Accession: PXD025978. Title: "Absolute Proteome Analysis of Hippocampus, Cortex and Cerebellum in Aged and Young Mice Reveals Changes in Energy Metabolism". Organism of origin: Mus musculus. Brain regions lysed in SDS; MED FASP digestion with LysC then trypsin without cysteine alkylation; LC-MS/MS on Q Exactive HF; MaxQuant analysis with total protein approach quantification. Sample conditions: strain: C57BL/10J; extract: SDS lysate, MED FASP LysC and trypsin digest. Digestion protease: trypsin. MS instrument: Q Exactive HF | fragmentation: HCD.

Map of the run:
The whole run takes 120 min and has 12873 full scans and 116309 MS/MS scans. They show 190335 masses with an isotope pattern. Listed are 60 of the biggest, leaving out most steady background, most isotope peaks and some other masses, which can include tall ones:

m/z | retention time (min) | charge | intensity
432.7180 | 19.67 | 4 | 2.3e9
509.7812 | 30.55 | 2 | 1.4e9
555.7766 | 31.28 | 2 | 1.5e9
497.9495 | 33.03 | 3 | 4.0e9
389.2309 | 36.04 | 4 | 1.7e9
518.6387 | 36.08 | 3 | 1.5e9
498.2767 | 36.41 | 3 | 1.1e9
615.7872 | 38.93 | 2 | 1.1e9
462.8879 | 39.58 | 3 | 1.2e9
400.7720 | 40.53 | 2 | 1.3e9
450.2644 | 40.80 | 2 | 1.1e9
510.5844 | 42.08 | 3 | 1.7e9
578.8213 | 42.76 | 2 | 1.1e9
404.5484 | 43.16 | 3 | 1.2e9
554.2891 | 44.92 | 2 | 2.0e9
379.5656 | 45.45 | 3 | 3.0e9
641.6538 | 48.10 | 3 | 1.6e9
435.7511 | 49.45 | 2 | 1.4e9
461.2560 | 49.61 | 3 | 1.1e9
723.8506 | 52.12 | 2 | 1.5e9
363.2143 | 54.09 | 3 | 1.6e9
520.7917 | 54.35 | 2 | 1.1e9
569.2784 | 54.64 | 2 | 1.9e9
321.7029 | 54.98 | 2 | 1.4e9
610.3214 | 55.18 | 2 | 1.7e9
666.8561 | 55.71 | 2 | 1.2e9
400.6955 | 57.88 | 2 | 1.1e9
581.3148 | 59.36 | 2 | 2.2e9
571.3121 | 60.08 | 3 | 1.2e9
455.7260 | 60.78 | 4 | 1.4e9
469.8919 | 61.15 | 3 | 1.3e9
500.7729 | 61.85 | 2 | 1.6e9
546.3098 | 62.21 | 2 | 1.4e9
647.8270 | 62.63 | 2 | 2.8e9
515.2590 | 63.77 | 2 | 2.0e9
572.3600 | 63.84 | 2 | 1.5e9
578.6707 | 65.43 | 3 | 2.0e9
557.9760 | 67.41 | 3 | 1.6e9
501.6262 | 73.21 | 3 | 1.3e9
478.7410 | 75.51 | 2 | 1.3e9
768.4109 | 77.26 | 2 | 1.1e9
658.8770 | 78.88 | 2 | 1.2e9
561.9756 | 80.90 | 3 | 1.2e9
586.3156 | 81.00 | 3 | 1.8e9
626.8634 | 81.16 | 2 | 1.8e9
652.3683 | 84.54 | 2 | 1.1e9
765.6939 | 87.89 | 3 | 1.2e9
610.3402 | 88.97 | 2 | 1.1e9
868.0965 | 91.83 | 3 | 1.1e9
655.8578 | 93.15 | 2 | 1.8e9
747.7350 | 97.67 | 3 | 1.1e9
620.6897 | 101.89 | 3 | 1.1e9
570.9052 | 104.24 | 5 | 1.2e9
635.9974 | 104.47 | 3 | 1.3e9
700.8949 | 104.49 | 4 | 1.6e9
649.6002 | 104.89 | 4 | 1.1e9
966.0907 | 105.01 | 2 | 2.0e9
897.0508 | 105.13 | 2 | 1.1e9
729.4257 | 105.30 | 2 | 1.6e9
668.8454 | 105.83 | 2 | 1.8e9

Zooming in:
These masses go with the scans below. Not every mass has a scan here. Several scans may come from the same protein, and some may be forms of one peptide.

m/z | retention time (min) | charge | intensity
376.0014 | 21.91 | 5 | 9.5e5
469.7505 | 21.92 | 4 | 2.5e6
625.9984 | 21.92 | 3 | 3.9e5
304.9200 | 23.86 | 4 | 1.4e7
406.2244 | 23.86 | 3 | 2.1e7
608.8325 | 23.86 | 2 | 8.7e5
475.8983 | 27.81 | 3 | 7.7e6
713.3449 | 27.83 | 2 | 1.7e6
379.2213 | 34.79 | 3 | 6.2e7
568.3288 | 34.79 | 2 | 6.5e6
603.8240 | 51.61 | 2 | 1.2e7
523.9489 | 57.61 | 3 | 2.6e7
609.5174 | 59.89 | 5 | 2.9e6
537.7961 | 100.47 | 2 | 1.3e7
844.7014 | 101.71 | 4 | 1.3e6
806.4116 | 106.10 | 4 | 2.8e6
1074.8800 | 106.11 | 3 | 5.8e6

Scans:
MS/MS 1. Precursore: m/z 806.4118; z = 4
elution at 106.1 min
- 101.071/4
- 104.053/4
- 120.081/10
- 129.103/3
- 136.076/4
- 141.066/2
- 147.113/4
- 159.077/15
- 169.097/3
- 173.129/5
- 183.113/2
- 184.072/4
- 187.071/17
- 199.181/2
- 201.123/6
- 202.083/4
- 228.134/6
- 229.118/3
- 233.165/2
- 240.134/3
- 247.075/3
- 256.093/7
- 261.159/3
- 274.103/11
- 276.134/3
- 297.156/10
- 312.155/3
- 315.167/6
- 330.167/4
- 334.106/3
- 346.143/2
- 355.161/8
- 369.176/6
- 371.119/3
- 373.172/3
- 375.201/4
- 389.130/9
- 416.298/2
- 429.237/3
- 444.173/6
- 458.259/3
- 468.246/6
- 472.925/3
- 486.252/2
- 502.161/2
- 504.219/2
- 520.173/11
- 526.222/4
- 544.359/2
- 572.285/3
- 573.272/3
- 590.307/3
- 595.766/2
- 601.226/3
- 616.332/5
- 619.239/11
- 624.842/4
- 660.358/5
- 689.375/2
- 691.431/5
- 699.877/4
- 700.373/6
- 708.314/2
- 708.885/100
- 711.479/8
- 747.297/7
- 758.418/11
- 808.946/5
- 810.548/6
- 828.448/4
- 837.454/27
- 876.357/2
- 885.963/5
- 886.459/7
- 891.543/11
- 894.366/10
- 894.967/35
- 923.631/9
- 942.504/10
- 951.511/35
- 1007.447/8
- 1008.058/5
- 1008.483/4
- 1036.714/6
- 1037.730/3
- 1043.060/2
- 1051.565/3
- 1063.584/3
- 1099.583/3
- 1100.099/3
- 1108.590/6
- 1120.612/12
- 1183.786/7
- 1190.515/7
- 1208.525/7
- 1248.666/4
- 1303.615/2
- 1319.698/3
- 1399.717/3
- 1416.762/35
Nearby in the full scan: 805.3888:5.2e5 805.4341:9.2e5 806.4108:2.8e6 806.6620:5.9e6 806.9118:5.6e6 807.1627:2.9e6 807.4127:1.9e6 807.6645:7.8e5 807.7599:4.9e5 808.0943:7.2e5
Leading candidate: DASDMVQFINSILDGTVPAQGGDSIFQRLK - 0.99
Identified fragments:
immonium Q 101.071
immonium M 104.053
immonium F 120.081
y1-H2O 129.103
y1 147.113
a2 159.077
internal-PA 169.097
internal-SI-CO 173.129
internal-SI-H2O 183.113
internal-NS-H2O 184.072
b2 187.071
internal-SI 201.123
internal-NS 202.083
internal-VQ 228.134
internal-LD 229.118
internal-FI-CO 233.165
internal-DM 247.075
b3-H2O 256.093
internal-FI 261.159
b3 274.103
internal-QF 276.134
internal-PAQ 297.156
internal-INS 315.167
internal-SDM 334.106
internal-DMV 346.143
b4-H2O 371.119
internal-DGTV 373.172
internal-VQF 375.201
b4 389.130
y3 416.298
internal-SILD 429.237
y13+++ 472.925
b5-H2O 502.161
b5 520.173
y4 544.359
b6-H2O 601.226
y11-NH3++ 616.332
b6 619.239
y11++ 624.842
y12++ 660.358
y5 691.431
y13-H2O++ 699.877
y13-NH3++ 700.373
y13++ 708.885
b7 747.297
y14++ 758.418
y15++ 808.946
y16-H2O++ 828.448
y16++ 837.454
b8-H2O 876.357
y17-H2O++ 885.963
y17-NH3++ 886.459
y7 891.543
b8 894.366
y17++ 894.967
y18-H2O++ 942.504
y18++ 951.511
b9 1007.447
y19++ 1008.058
y20-NH3++ 1043.060
y20++ 1051.565
y9 1063.584
y21-H2O++ 1099.583
y21++ 1108.590
y10 1120.612
b11-H2O 1190.515
b11 1208.525
y11 1248.666
b12-H2O 1303.615
y12 1319.698
y13 1416.762

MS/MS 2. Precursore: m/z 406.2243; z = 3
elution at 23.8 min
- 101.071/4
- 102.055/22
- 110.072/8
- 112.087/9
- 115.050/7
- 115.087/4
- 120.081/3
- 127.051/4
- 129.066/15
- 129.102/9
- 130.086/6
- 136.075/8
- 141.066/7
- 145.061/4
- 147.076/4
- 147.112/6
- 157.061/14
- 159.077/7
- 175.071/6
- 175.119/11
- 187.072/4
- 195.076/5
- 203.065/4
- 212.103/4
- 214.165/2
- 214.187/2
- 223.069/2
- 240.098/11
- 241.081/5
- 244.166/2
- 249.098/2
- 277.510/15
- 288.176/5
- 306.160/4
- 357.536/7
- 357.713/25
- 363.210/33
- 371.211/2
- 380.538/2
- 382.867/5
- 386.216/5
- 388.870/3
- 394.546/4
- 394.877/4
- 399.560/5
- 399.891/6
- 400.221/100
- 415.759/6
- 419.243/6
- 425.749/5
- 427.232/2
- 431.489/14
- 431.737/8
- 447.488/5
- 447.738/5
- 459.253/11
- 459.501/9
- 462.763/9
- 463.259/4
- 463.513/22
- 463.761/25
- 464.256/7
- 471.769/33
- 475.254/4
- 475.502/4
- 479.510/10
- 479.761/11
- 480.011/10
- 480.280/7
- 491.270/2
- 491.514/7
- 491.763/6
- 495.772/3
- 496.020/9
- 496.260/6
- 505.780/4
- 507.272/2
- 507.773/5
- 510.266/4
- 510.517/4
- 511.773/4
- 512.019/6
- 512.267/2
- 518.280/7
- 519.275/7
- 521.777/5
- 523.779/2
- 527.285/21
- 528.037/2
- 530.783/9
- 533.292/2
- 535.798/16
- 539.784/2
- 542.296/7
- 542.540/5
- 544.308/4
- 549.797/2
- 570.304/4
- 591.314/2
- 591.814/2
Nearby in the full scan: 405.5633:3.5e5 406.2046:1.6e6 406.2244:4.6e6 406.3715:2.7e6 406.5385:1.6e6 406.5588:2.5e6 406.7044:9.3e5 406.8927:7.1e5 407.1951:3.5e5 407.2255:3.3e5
Leading candidate: EQEVRRLMR - 0.99
Identified fragments:
immonium Q 101.071
a1 102.055
immonium R-NH3 112.087
y1 175.119
b2-H2O 240.098
b2-NH3 241.081
y6+++ 277.510
y4++ 288.176
y2 306.160
y5-NH3++ 357.713
y8+++ 363.210
precursor-H2O+++ 400.221
y6++ 415.759
y3 419.243
b7-NH3++ 447.738
y7-NH3++ 471.769
y7++ 480.280
b8++ 521.777
y8-NH3++ 535.798
y8++ 544.308

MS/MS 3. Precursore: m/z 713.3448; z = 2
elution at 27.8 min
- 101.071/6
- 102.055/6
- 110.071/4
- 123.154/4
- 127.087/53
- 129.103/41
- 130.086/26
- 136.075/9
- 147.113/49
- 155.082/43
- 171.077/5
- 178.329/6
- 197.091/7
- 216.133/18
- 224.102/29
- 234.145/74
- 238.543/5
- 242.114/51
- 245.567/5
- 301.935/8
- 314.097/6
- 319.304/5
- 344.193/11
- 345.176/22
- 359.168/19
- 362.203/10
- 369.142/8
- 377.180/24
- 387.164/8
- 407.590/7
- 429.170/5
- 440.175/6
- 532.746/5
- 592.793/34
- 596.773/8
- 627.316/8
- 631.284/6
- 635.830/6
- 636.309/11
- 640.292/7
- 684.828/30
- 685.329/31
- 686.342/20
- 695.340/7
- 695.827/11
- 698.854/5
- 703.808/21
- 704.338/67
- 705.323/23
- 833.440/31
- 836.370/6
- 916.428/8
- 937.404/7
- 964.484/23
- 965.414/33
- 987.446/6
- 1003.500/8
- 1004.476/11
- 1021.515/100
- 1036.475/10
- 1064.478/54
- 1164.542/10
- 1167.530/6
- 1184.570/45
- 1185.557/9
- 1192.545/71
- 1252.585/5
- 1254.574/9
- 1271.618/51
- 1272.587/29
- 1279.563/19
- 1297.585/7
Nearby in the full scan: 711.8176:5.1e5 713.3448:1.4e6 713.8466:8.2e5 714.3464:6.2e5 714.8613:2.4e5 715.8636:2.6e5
Leading candidate: GPSYGMSREVQSK - 0.99
Identified fragments:
immonium Q 101.071
immonium E 102.055
a2 127.087
y1-H2O 129.103
y1-NH3 130.086
immonium Y 136.075
y1 147.113
b2 155.082
y2-H2O 216.133
b3-H2O 224.102
y2 234.145
b3 242.114
y3-H2O 344.193
y3-NH3 345.176
y3 362.203
b4-H2O 387.164
b10++ 532.746
y10++ 592.793
b11++ 596.773
b12-H2O++ 631.284
y11++ 636.309
b12++ 640.292
y12++ 684.828
y12++ isotope 685.329
precursor-H2O++ 704.338
y7 833.440
b8 836.370
y8 964.484
b9 965.414
y9-H2O 1003.500
y9-NH3 1004.476
y9 1021.515
b10 1064.478
a11 1164.542
y10-NH3 1167.530
y10 1184.570
b11 1192.545
y11-NH3 1254.574
y11 1271.618
b12 1279.563

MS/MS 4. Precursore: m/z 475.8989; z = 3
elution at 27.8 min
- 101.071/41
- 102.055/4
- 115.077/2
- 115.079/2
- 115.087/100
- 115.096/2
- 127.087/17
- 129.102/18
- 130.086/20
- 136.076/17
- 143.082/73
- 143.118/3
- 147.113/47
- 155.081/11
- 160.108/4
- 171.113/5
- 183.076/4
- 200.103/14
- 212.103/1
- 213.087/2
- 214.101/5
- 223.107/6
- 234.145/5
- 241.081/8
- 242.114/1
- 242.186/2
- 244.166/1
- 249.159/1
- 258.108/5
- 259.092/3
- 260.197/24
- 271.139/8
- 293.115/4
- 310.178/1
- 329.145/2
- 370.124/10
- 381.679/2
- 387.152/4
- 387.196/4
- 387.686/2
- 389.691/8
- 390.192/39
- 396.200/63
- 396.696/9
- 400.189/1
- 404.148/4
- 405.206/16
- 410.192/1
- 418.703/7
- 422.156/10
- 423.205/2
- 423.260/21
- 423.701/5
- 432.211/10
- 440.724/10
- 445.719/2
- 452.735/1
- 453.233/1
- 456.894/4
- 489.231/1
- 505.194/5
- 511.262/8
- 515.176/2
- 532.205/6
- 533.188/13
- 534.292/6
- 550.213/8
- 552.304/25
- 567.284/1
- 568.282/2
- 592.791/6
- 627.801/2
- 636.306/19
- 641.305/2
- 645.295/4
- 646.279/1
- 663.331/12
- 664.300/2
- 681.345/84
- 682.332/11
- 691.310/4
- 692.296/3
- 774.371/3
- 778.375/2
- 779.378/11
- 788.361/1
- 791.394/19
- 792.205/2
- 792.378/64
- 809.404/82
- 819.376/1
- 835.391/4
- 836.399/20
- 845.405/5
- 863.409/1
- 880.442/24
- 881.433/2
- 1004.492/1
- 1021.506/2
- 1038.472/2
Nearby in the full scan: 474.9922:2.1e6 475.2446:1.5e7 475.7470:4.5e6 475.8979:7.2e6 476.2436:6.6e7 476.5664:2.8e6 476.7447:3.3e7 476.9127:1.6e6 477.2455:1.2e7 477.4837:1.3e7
The same neutral mass as scan 3, at another charge and at about the same time. Recurring here: that scan's b2, b3, y1, y2, y9, y10++ and y11++.
Leading candidate: GPSYGMSREVQSK - 0.90
Identified fragments:
immonium Q 101.071
immonium E 102.055
a2 127.087
y1-H2O 129.102
y1-NH3 130.086
immonium Y 136.076
y1 147.113
b2 155.081
y2 234.145
b3 242.114
y12+++ 456.894
y9++ 511.262
y10++ 592.791
y11++ 636.306
y9-NH3 1004.492
y9 1021.506

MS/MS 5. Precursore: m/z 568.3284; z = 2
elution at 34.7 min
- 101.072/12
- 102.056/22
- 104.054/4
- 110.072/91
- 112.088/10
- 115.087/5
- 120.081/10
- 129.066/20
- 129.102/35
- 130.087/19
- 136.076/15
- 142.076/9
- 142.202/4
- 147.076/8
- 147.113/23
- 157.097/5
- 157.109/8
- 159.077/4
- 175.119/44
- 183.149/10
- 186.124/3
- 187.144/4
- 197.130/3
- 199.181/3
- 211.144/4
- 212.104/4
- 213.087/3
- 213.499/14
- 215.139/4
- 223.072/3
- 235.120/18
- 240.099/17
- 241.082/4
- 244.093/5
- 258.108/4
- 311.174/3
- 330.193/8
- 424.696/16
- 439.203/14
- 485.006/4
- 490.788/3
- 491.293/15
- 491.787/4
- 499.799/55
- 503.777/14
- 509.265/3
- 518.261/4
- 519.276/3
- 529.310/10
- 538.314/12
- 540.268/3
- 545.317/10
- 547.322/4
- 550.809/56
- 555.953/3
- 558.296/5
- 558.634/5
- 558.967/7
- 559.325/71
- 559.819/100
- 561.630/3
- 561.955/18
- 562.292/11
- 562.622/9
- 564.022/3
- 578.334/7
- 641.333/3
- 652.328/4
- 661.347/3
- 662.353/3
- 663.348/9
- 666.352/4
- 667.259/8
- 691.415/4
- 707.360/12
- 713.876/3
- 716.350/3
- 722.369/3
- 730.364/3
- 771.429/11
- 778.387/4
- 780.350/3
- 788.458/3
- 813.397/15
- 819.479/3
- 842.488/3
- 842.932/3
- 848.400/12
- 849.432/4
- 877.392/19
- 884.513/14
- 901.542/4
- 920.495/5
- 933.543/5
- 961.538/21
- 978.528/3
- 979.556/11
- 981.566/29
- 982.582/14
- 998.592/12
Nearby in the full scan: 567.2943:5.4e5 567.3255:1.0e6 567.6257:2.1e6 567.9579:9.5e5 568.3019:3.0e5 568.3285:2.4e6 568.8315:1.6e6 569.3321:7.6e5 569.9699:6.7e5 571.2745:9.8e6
Leading candidate: HPISRWIAR - 0.98
Identified fragments:
immonium H 110.072
immonium R-NH3 112.088
y1-H2O 157.109
y1 175.119
internal-PI-CO 183.149
internal-PI 211.144
b2 235.120
b3-H2O 330.193
y8++ 499.799
y4 545.317
precursor-H2O++ 559.325
precursor-NH3++ 559.819
y6-NH3 771.429
y6 788.458
y7-NH3 884.513
y7 901.542
a8 933.543
b8 961.538
y8-NH3 981.566
y8 998.592

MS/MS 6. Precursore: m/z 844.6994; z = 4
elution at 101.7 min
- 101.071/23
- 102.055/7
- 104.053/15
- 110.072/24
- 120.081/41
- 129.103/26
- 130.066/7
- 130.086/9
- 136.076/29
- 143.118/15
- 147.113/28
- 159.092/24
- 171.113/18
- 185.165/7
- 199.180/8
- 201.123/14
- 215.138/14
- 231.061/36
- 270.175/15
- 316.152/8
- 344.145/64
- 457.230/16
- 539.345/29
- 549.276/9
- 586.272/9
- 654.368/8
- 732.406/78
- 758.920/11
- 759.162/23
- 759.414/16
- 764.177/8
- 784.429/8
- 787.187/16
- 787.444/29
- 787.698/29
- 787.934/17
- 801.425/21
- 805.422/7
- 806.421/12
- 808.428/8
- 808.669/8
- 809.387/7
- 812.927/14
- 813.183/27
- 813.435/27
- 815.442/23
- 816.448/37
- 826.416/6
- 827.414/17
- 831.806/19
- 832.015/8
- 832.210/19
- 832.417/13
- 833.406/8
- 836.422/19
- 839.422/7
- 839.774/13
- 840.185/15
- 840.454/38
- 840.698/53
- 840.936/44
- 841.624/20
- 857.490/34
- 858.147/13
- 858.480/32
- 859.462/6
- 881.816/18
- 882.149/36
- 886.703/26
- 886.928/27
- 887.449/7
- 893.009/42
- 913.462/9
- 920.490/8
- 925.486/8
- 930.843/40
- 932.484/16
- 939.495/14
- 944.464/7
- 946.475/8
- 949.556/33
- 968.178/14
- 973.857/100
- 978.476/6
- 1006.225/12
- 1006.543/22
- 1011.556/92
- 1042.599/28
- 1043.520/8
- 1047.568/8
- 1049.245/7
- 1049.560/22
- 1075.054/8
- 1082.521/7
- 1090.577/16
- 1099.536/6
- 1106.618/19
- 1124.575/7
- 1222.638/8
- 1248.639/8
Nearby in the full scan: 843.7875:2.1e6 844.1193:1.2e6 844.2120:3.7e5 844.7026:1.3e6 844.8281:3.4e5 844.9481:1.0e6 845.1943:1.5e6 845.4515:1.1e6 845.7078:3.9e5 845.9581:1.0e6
Leading candidate: DDIIEFAHRVSGALIRPLPSQQMFDHVRK - 0.90
Identified fragments:
immonium Q 101.071
immonium E 102.055
immonium M 104.053
immonium H 110.072
immonium F 120.081
y1-H2O 129.103
y1-NH3 130.086
y1 147.113
b2 231.061
y4++ 270.175
a3 316.152
b3 344.145
b4 457.230
y4 539.345
b9++ 549.276
b5 586.272
y5 654.368
y26++++ 758.920
y27++++ 787.187
y27++++ isotope 787.444
y27++++ 2nd isotope 787.698
y6 801.425
b22+++ 815.442
precursor-H2O++++ 840.185
precursor-NH3++++ 840.454
precursor-NH3++++ isotope 840.698
y22+++ 858.147
y22+++ isotope 858.480
y23+++ 881.816
y23+++ isotope 882.149
y24+++ 930.843
y7 932.484
b25+++ 946.475
y25+++ 973.857
y26+++ 1011.556
y8-NH3 1043.520
y27+++ 1049.245
y19++ 1090.577
b22++ 1222.638

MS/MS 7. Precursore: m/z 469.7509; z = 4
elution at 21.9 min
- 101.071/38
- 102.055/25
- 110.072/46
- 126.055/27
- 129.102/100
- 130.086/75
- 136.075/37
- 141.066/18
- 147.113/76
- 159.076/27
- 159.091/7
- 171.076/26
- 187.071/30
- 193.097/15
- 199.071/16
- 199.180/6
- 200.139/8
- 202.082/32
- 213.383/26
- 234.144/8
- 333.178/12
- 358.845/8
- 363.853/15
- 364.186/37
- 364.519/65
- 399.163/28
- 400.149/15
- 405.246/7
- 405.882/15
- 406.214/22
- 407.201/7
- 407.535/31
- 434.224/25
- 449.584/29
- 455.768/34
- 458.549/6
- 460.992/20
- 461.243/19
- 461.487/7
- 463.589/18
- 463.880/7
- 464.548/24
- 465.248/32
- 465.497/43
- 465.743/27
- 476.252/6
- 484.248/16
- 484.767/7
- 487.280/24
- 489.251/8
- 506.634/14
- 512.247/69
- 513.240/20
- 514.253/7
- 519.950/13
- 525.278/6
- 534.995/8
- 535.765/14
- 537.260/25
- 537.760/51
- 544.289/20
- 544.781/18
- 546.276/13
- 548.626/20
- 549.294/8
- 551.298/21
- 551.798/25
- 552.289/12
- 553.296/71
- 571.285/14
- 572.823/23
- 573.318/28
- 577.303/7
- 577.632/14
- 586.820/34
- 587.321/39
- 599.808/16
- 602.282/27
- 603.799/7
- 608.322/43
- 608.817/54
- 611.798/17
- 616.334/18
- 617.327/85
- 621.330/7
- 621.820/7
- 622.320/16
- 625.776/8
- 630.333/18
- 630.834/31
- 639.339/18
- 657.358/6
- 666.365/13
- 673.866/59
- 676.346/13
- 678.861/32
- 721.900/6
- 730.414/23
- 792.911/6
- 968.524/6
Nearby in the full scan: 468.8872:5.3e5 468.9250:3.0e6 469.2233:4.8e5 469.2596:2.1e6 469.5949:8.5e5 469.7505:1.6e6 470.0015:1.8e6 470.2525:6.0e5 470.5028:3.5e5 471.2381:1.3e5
Leading candidate: QSSNLIQHQRIHTGEK - 0.99
Identified fragments:
a1 101.071
immonium E 102.055
immonium H 110.072
y1-H2O 129.102
y1-NH3 130.086
internal-TG-H2O 141.066
y1 147.113
internal-TG 159.076
internal-GE 187.071
b2-NH3 199.071
internal-SN 202.082
y3 333.178
b4-H2O 399.163
b4-NH3 400.149
y4 434.224
y11+++ 449.584
precursor-H2O++++ 465.248
precursor-NH3++++ 465.497
precursor-NH3++++ isotope 465.743
y8-NH3++ 476.252
y8++ 484.767
y12+++ 487.280
b5-H2O 512.247
b5-NH3 513.240
y9-H2O++ 544.289
y9-NH3++ 544.781
y9++ 553.296
y5 571.285
b15+++ 577.303
b15+++ isotope 577.632
y10-H2O++ 608.322
y10-NH3++ 608.817
y10++ 617.327
y6-H2O 666.365
y11++ 673.866
y12-NH3++ 721.900
y12++ 730.414
y8 968.524

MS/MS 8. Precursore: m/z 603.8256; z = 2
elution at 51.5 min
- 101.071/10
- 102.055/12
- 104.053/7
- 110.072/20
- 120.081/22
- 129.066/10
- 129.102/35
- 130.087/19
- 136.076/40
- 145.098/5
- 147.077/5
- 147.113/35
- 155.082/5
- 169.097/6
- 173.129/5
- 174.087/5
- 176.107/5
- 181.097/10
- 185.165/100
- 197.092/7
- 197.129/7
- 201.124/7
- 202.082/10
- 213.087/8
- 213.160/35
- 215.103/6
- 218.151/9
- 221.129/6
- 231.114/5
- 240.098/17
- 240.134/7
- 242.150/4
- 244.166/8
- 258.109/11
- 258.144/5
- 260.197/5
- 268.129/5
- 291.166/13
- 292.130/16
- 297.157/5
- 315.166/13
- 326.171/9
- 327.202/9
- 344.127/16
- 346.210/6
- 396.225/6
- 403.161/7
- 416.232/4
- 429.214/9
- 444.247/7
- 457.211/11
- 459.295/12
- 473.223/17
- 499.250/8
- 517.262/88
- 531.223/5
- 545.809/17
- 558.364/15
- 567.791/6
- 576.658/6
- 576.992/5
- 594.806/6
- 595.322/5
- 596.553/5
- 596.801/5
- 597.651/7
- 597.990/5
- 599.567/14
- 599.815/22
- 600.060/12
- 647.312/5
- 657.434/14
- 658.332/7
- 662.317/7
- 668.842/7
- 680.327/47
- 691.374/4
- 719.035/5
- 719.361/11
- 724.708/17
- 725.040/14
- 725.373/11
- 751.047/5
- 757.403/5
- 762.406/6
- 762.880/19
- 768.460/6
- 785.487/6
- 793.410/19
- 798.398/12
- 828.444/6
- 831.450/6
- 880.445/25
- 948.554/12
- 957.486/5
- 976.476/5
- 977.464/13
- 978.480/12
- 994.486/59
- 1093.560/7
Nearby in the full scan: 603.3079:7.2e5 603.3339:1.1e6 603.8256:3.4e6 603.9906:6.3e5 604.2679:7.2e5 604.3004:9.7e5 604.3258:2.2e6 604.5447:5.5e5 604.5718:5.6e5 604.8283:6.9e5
Leading candidate: LVNSLYPEGSK - 0.99
Identified fragments:
immonium E 102.055
y1-H2O 129.102
y1-NH3 130.087
immonium Y 136.076
y1 147.113
internal-SL-CO 173.129
internal-NS-CO 174.087
a2 185.165
internal-SL 201.124
internal-NS 202.082
b2 213.160
y3 291.166
internal-NSL-H2O 297.157
internal-NSL 315.166
b3 327.202
b4-H2O 396.225
y5-H2O 499.250
y5 517.262
y6-H2O 662.317
y6 680.327
y7 793.410
y8 880.445
y9-H2O 976.476
y9-NH3 977.464
y9 994.486
y10 1093.560

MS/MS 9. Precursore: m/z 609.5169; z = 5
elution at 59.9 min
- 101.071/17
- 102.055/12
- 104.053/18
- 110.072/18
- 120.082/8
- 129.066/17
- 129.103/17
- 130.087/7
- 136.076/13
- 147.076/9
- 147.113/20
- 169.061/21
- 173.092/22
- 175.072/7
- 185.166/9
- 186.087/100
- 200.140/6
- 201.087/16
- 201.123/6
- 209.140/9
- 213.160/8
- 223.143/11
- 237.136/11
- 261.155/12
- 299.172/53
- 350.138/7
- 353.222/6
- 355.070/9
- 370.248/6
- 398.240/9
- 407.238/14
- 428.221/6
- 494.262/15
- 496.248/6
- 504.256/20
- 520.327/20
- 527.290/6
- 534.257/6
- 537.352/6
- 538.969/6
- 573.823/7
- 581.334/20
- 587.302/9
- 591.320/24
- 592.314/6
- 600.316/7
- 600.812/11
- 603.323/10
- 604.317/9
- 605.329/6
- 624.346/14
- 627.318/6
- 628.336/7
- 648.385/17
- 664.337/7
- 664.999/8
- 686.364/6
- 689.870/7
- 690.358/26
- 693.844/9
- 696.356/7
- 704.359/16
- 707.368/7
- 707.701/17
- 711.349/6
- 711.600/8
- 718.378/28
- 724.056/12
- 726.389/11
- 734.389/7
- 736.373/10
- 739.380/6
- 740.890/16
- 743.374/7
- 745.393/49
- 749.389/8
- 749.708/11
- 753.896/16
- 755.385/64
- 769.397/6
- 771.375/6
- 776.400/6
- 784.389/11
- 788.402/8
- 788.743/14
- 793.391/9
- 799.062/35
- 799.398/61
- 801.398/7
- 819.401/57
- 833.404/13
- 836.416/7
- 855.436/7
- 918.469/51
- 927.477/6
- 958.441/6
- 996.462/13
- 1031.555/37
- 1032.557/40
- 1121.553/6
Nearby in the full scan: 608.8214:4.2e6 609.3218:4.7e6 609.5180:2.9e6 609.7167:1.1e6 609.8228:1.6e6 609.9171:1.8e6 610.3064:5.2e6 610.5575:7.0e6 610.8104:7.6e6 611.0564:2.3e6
Leading candidate: HVIGLQMGSNRGASQAGMTGYGRPRQIIS with an M+1 precursor - 0.75; or HVIGLQMGSN[Deamidated]RGASQAGMTGYGRPRQIIS - 0.10
The extra dalton could be deamidation or an isotope peak.
Identified fragments for the leading candidate:
immonium Q 101.071
immonium M 104.053
immonium H 110.072
immonium Y 136.076
y2-H2O 201.123
a2 209.140
b2 237.136
internal-GLQ 299.172
b4 407.238
b5 520.327
y10++ 573.823
y11++ 624.346
b6 648.385
y12++ 689.870
b14-NH3++ 696.356
y20+++ 707.368
y20+++ isotope 707.701
y13++ 718.378
y21+++ 736.373
y14-NH3++ 745.393
y14++ 753.896
y22+++ 755.385
y23+++ 799.062
y23+++ isotope 799.398

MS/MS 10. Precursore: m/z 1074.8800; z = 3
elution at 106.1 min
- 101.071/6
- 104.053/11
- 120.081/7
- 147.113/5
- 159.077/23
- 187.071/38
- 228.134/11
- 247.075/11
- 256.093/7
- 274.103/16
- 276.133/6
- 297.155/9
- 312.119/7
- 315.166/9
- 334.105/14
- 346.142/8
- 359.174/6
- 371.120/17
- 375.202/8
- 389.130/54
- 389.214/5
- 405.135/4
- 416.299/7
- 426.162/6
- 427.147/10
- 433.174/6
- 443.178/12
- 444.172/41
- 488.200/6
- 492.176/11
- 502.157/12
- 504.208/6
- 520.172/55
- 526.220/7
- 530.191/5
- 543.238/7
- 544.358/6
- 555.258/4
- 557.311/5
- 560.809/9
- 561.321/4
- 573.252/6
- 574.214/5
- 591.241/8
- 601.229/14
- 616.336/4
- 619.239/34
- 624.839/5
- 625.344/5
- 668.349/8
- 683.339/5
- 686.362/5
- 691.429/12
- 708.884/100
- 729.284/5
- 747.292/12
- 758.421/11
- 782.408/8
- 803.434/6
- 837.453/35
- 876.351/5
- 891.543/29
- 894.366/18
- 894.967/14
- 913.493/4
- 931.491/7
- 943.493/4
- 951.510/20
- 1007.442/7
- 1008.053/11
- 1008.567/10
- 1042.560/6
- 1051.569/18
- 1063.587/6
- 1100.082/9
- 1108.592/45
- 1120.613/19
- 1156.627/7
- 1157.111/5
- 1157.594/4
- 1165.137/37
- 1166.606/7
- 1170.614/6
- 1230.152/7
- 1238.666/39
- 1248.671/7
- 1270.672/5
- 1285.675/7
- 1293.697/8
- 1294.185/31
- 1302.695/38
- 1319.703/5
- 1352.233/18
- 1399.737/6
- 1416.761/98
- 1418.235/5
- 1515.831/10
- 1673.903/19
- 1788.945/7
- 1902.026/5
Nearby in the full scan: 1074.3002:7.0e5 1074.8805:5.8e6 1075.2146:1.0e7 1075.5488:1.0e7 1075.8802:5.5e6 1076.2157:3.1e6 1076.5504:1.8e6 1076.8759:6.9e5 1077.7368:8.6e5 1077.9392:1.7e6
Same neutral mass as scan 1, at another charge and at about the same time. Recurring here: scan 1's y13++, y14++, y16++, y17++, y18++, y19++, y20++ and y21++.
Leading candidate: DASDMVQFINSILDGTVPAQGGDSIFQRLK - 0.99
Identified fragments:
immonium Q 101.071
immonium M 104.053
immonium F 120.081
y1 147.113
a2 159.077
b2 187.071
internal-VQ 228.134
internal-DM 247.075
b3-H2O 256.093
b3 274.103
internal-QF 276.133
internal-PAQ 297.155
internal-INS 315.166
internal-SDM 334.105
internal-DMV 346.142
internal-MVQ 359.174
b4-H2O 371.120
internal-VQF 375.202
b4 389.130
y3 416.299
internal-SDMV 433.174
a5 492.176
b5-H2O 502.157
b5 520.172
y4 544.358
y10++ 560.809
b6-H2O 601.229
b6 619.239
y11++ 624.839
y11++ isotope 625.344
y5 691.429
y13++ 708.884
b7-H2O 729.284
b7 747.292
y14++ 758.421
y16++ 837.453
b8-H2O 876.351
y7 891.543
b8 894.366
y17++ 894.967
y18++ 951.510
b9 1007.442
y19++ 1008.053
y20-H2O++ 1042.560
y20++ 1051.569
y9 1063.587
y21-NH3++ 1100.082
y21++ 1108.592
y10 1120.613
y22-NH3++ 1156.627
y22++ 1165.137
y23-NH3++ 1230.152
y23++ 1238.666
y11 1248.671
y24-H2O++ 1293.697
y24-NH3++ 1294.185
y24++ 1302.695
y12 1319.703
y25++ 1352.233
y13-NH3 1399.737
y13 1416.761
y14 1515.831
y16 1673.903
y18 1902.026

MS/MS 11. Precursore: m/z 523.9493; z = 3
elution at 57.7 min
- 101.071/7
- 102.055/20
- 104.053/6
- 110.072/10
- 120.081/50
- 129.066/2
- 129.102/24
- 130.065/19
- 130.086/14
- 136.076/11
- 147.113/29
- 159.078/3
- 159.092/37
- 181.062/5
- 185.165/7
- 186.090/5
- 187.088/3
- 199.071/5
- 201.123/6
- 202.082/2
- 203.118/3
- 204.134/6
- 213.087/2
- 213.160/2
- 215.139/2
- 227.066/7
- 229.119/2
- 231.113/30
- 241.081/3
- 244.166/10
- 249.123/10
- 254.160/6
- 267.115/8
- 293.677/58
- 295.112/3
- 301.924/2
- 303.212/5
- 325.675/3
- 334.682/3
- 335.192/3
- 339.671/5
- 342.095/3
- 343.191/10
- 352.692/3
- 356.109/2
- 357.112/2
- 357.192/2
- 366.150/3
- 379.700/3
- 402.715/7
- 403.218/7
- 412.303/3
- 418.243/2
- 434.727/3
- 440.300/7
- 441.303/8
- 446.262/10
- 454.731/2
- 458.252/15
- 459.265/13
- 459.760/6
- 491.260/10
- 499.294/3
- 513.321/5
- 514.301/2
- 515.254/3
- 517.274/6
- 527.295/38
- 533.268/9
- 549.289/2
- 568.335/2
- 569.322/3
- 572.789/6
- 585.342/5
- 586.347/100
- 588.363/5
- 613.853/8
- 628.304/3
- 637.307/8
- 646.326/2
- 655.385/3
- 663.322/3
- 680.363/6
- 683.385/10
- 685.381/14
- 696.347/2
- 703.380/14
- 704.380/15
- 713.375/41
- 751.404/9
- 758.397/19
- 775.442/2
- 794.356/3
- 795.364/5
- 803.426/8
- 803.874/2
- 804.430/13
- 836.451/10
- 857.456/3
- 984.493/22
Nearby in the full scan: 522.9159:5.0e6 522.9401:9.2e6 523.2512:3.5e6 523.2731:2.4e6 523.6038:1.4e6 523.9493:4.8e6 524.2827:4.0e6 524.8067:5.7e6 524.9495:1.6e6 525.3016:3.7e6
Leading candidate: ERIQWVGDPRWK - 0.90
Identified fragments:
immonium Q 101.071
a1 102.055
y1-H2O 129.102
y1-NH3 130.086
y1 147.113
immonium W 159.092
internal-DP 213.087
internal-PR 254.160
y4++ 293.677
internal-RW 343.191
b5++ 357.192
y6++ 379.700
b4 527.295
y4-H2O 568.335
y4-NH3 569.322
y4 586.347
a5 685.381
b5-NH3 696.347
b5 713.375
y6 758.397
y7 857.456
b8 984.493
Likely co-fragmented peptide: M[Oxidation]FASFPTTK [z=2] - b2 295.112, b3 366.150, y4 446.262, y6 680.363, y7 751.404

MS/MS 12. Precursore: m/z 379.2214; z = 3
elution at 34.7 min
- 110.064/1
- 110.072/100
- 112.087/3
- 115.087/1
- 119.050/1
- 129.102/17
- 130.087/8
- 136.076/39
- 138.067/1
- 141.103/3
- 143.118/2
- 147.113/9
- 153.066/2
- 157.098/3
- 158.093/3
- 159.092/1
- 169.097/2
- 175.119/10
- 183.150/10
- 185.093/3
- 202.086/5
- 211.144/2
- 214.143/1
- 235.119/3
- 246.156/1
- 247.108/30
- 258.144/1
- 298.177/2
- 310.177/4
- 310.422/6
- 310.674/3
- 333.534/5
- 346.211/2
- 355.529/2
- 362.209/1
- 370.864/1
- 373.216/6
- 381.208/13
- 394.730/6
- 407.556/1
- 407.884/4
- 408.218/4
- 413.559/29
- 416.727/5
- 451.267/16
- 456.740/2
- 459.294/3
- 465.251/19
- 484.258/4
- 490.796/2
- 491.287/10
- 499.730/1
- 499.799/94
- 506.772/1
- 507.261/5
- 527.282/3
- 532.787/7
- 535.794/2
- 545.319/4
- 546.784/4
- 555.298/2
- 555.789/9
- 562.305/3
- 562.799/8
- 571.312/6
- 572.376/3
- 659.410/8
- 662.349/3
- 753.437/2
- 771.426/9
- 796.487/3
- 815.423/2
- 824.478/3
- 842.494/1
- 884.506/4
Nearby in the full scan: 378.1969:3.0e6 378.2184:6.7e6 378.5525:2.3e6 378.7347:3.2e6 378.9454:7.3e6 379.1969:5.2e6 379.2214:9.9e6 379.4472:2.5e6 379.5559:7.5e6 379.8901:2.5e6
The same neutral mass as scan 5, at another charge and at about the same time. The peaks in common include scan 5's b2, y1, y4 and y8++.
Leading candidate: HPISRWIAR - 0.99
Identified fragments:
immonium H 110.072
immonium R-NH3 112.087
y1-NH3 158.093
immonium W 159.092
y1 175.119
internal-PI-CO 183.150
internal-PI 211.144
b2 235.119
y2 246.156
internal-PIS 298.177
y8+++ 333.534
precursor-H2O+++ 373.216
y6++ 394.730
y8-H2O++ 490.796
y8-NH3++ 491.287
y8++ 499.799
y4 545.319
internal-PISRWI 753.437
y6-NH3 771.426
y7-NH3 884.506

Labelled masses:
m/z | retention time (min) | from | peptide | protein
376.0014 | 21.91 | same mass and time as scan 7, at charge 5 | QSSNLIQHQRIHTGEK | Znf22
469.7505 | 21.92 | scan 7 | QSSNLIQHQRIHTGEK | Znf22
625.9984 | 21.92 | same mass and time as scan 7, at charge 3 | QSSNLIQHQRIHTGEK | Znf22
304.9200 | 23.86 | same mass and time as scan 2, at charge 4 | EQEVRRLMR | Ndufb5
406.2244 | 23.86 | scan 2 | EQEVRRLMR | Ndufb5
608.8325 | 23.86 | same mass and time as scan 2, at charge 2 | EQEVRRLMR | Ndufb5
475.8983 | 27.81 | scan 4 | GPSYGMSREVQSK | Tagln
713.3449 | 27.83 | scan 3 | GPSYGMSREVQSK | Tagln
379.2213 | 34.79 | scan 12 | HPISRWIAR | Ndufb5
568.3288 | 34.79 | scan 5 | HPISRWIAR | Ndufb5
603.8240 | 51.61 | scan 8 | LVNSLYPEGSK | Tagln
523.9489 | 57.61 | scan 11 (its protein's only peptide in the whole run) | ERIQWVGDPRWK | Mpz (rests on one peptide)
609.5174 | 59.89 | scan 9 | HVIGLQMGSNRGASQAGMTGYGRPRQIIS with an M+1 precursor (uncertain) | Tagln
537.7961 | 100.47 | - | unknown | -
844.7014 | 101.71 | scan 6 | DDIIEFAHRVSGALIRPLPSQQMFDHVRK | Tmx3
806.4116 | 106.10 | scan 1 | DASDMVQFINSILDGTVPAQGGDSIFQRLK | Tmx3
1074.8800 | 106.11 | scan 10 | DASDMVQFINSILDGTVPAQGGDSIFQRLK | Tmx3

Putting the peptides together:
- Scans 1, 6 and 10: 2 peptides of Protein disulfide-isomerase TMX3 (Tmx3, Q8BXZ1). These scans cover residues 123-151 and 331-360 of its 456 residues.
- Scans 2, 5 and 12: 2 peptides of NADH dehydrogenase [ubiquinone] 1 beta subcomplex subunit 5, mitochondrial (Ndufb5, Q9CQH3). These scans cover residues 115-123 and 153-161 of its 189 residues.
- Scans 3, 4, 8 and 9: 3 peptides of Transgelin (Tagln, P37804). These scans cover residues 5-17, 65-75 and 173-201 of its 201 residues.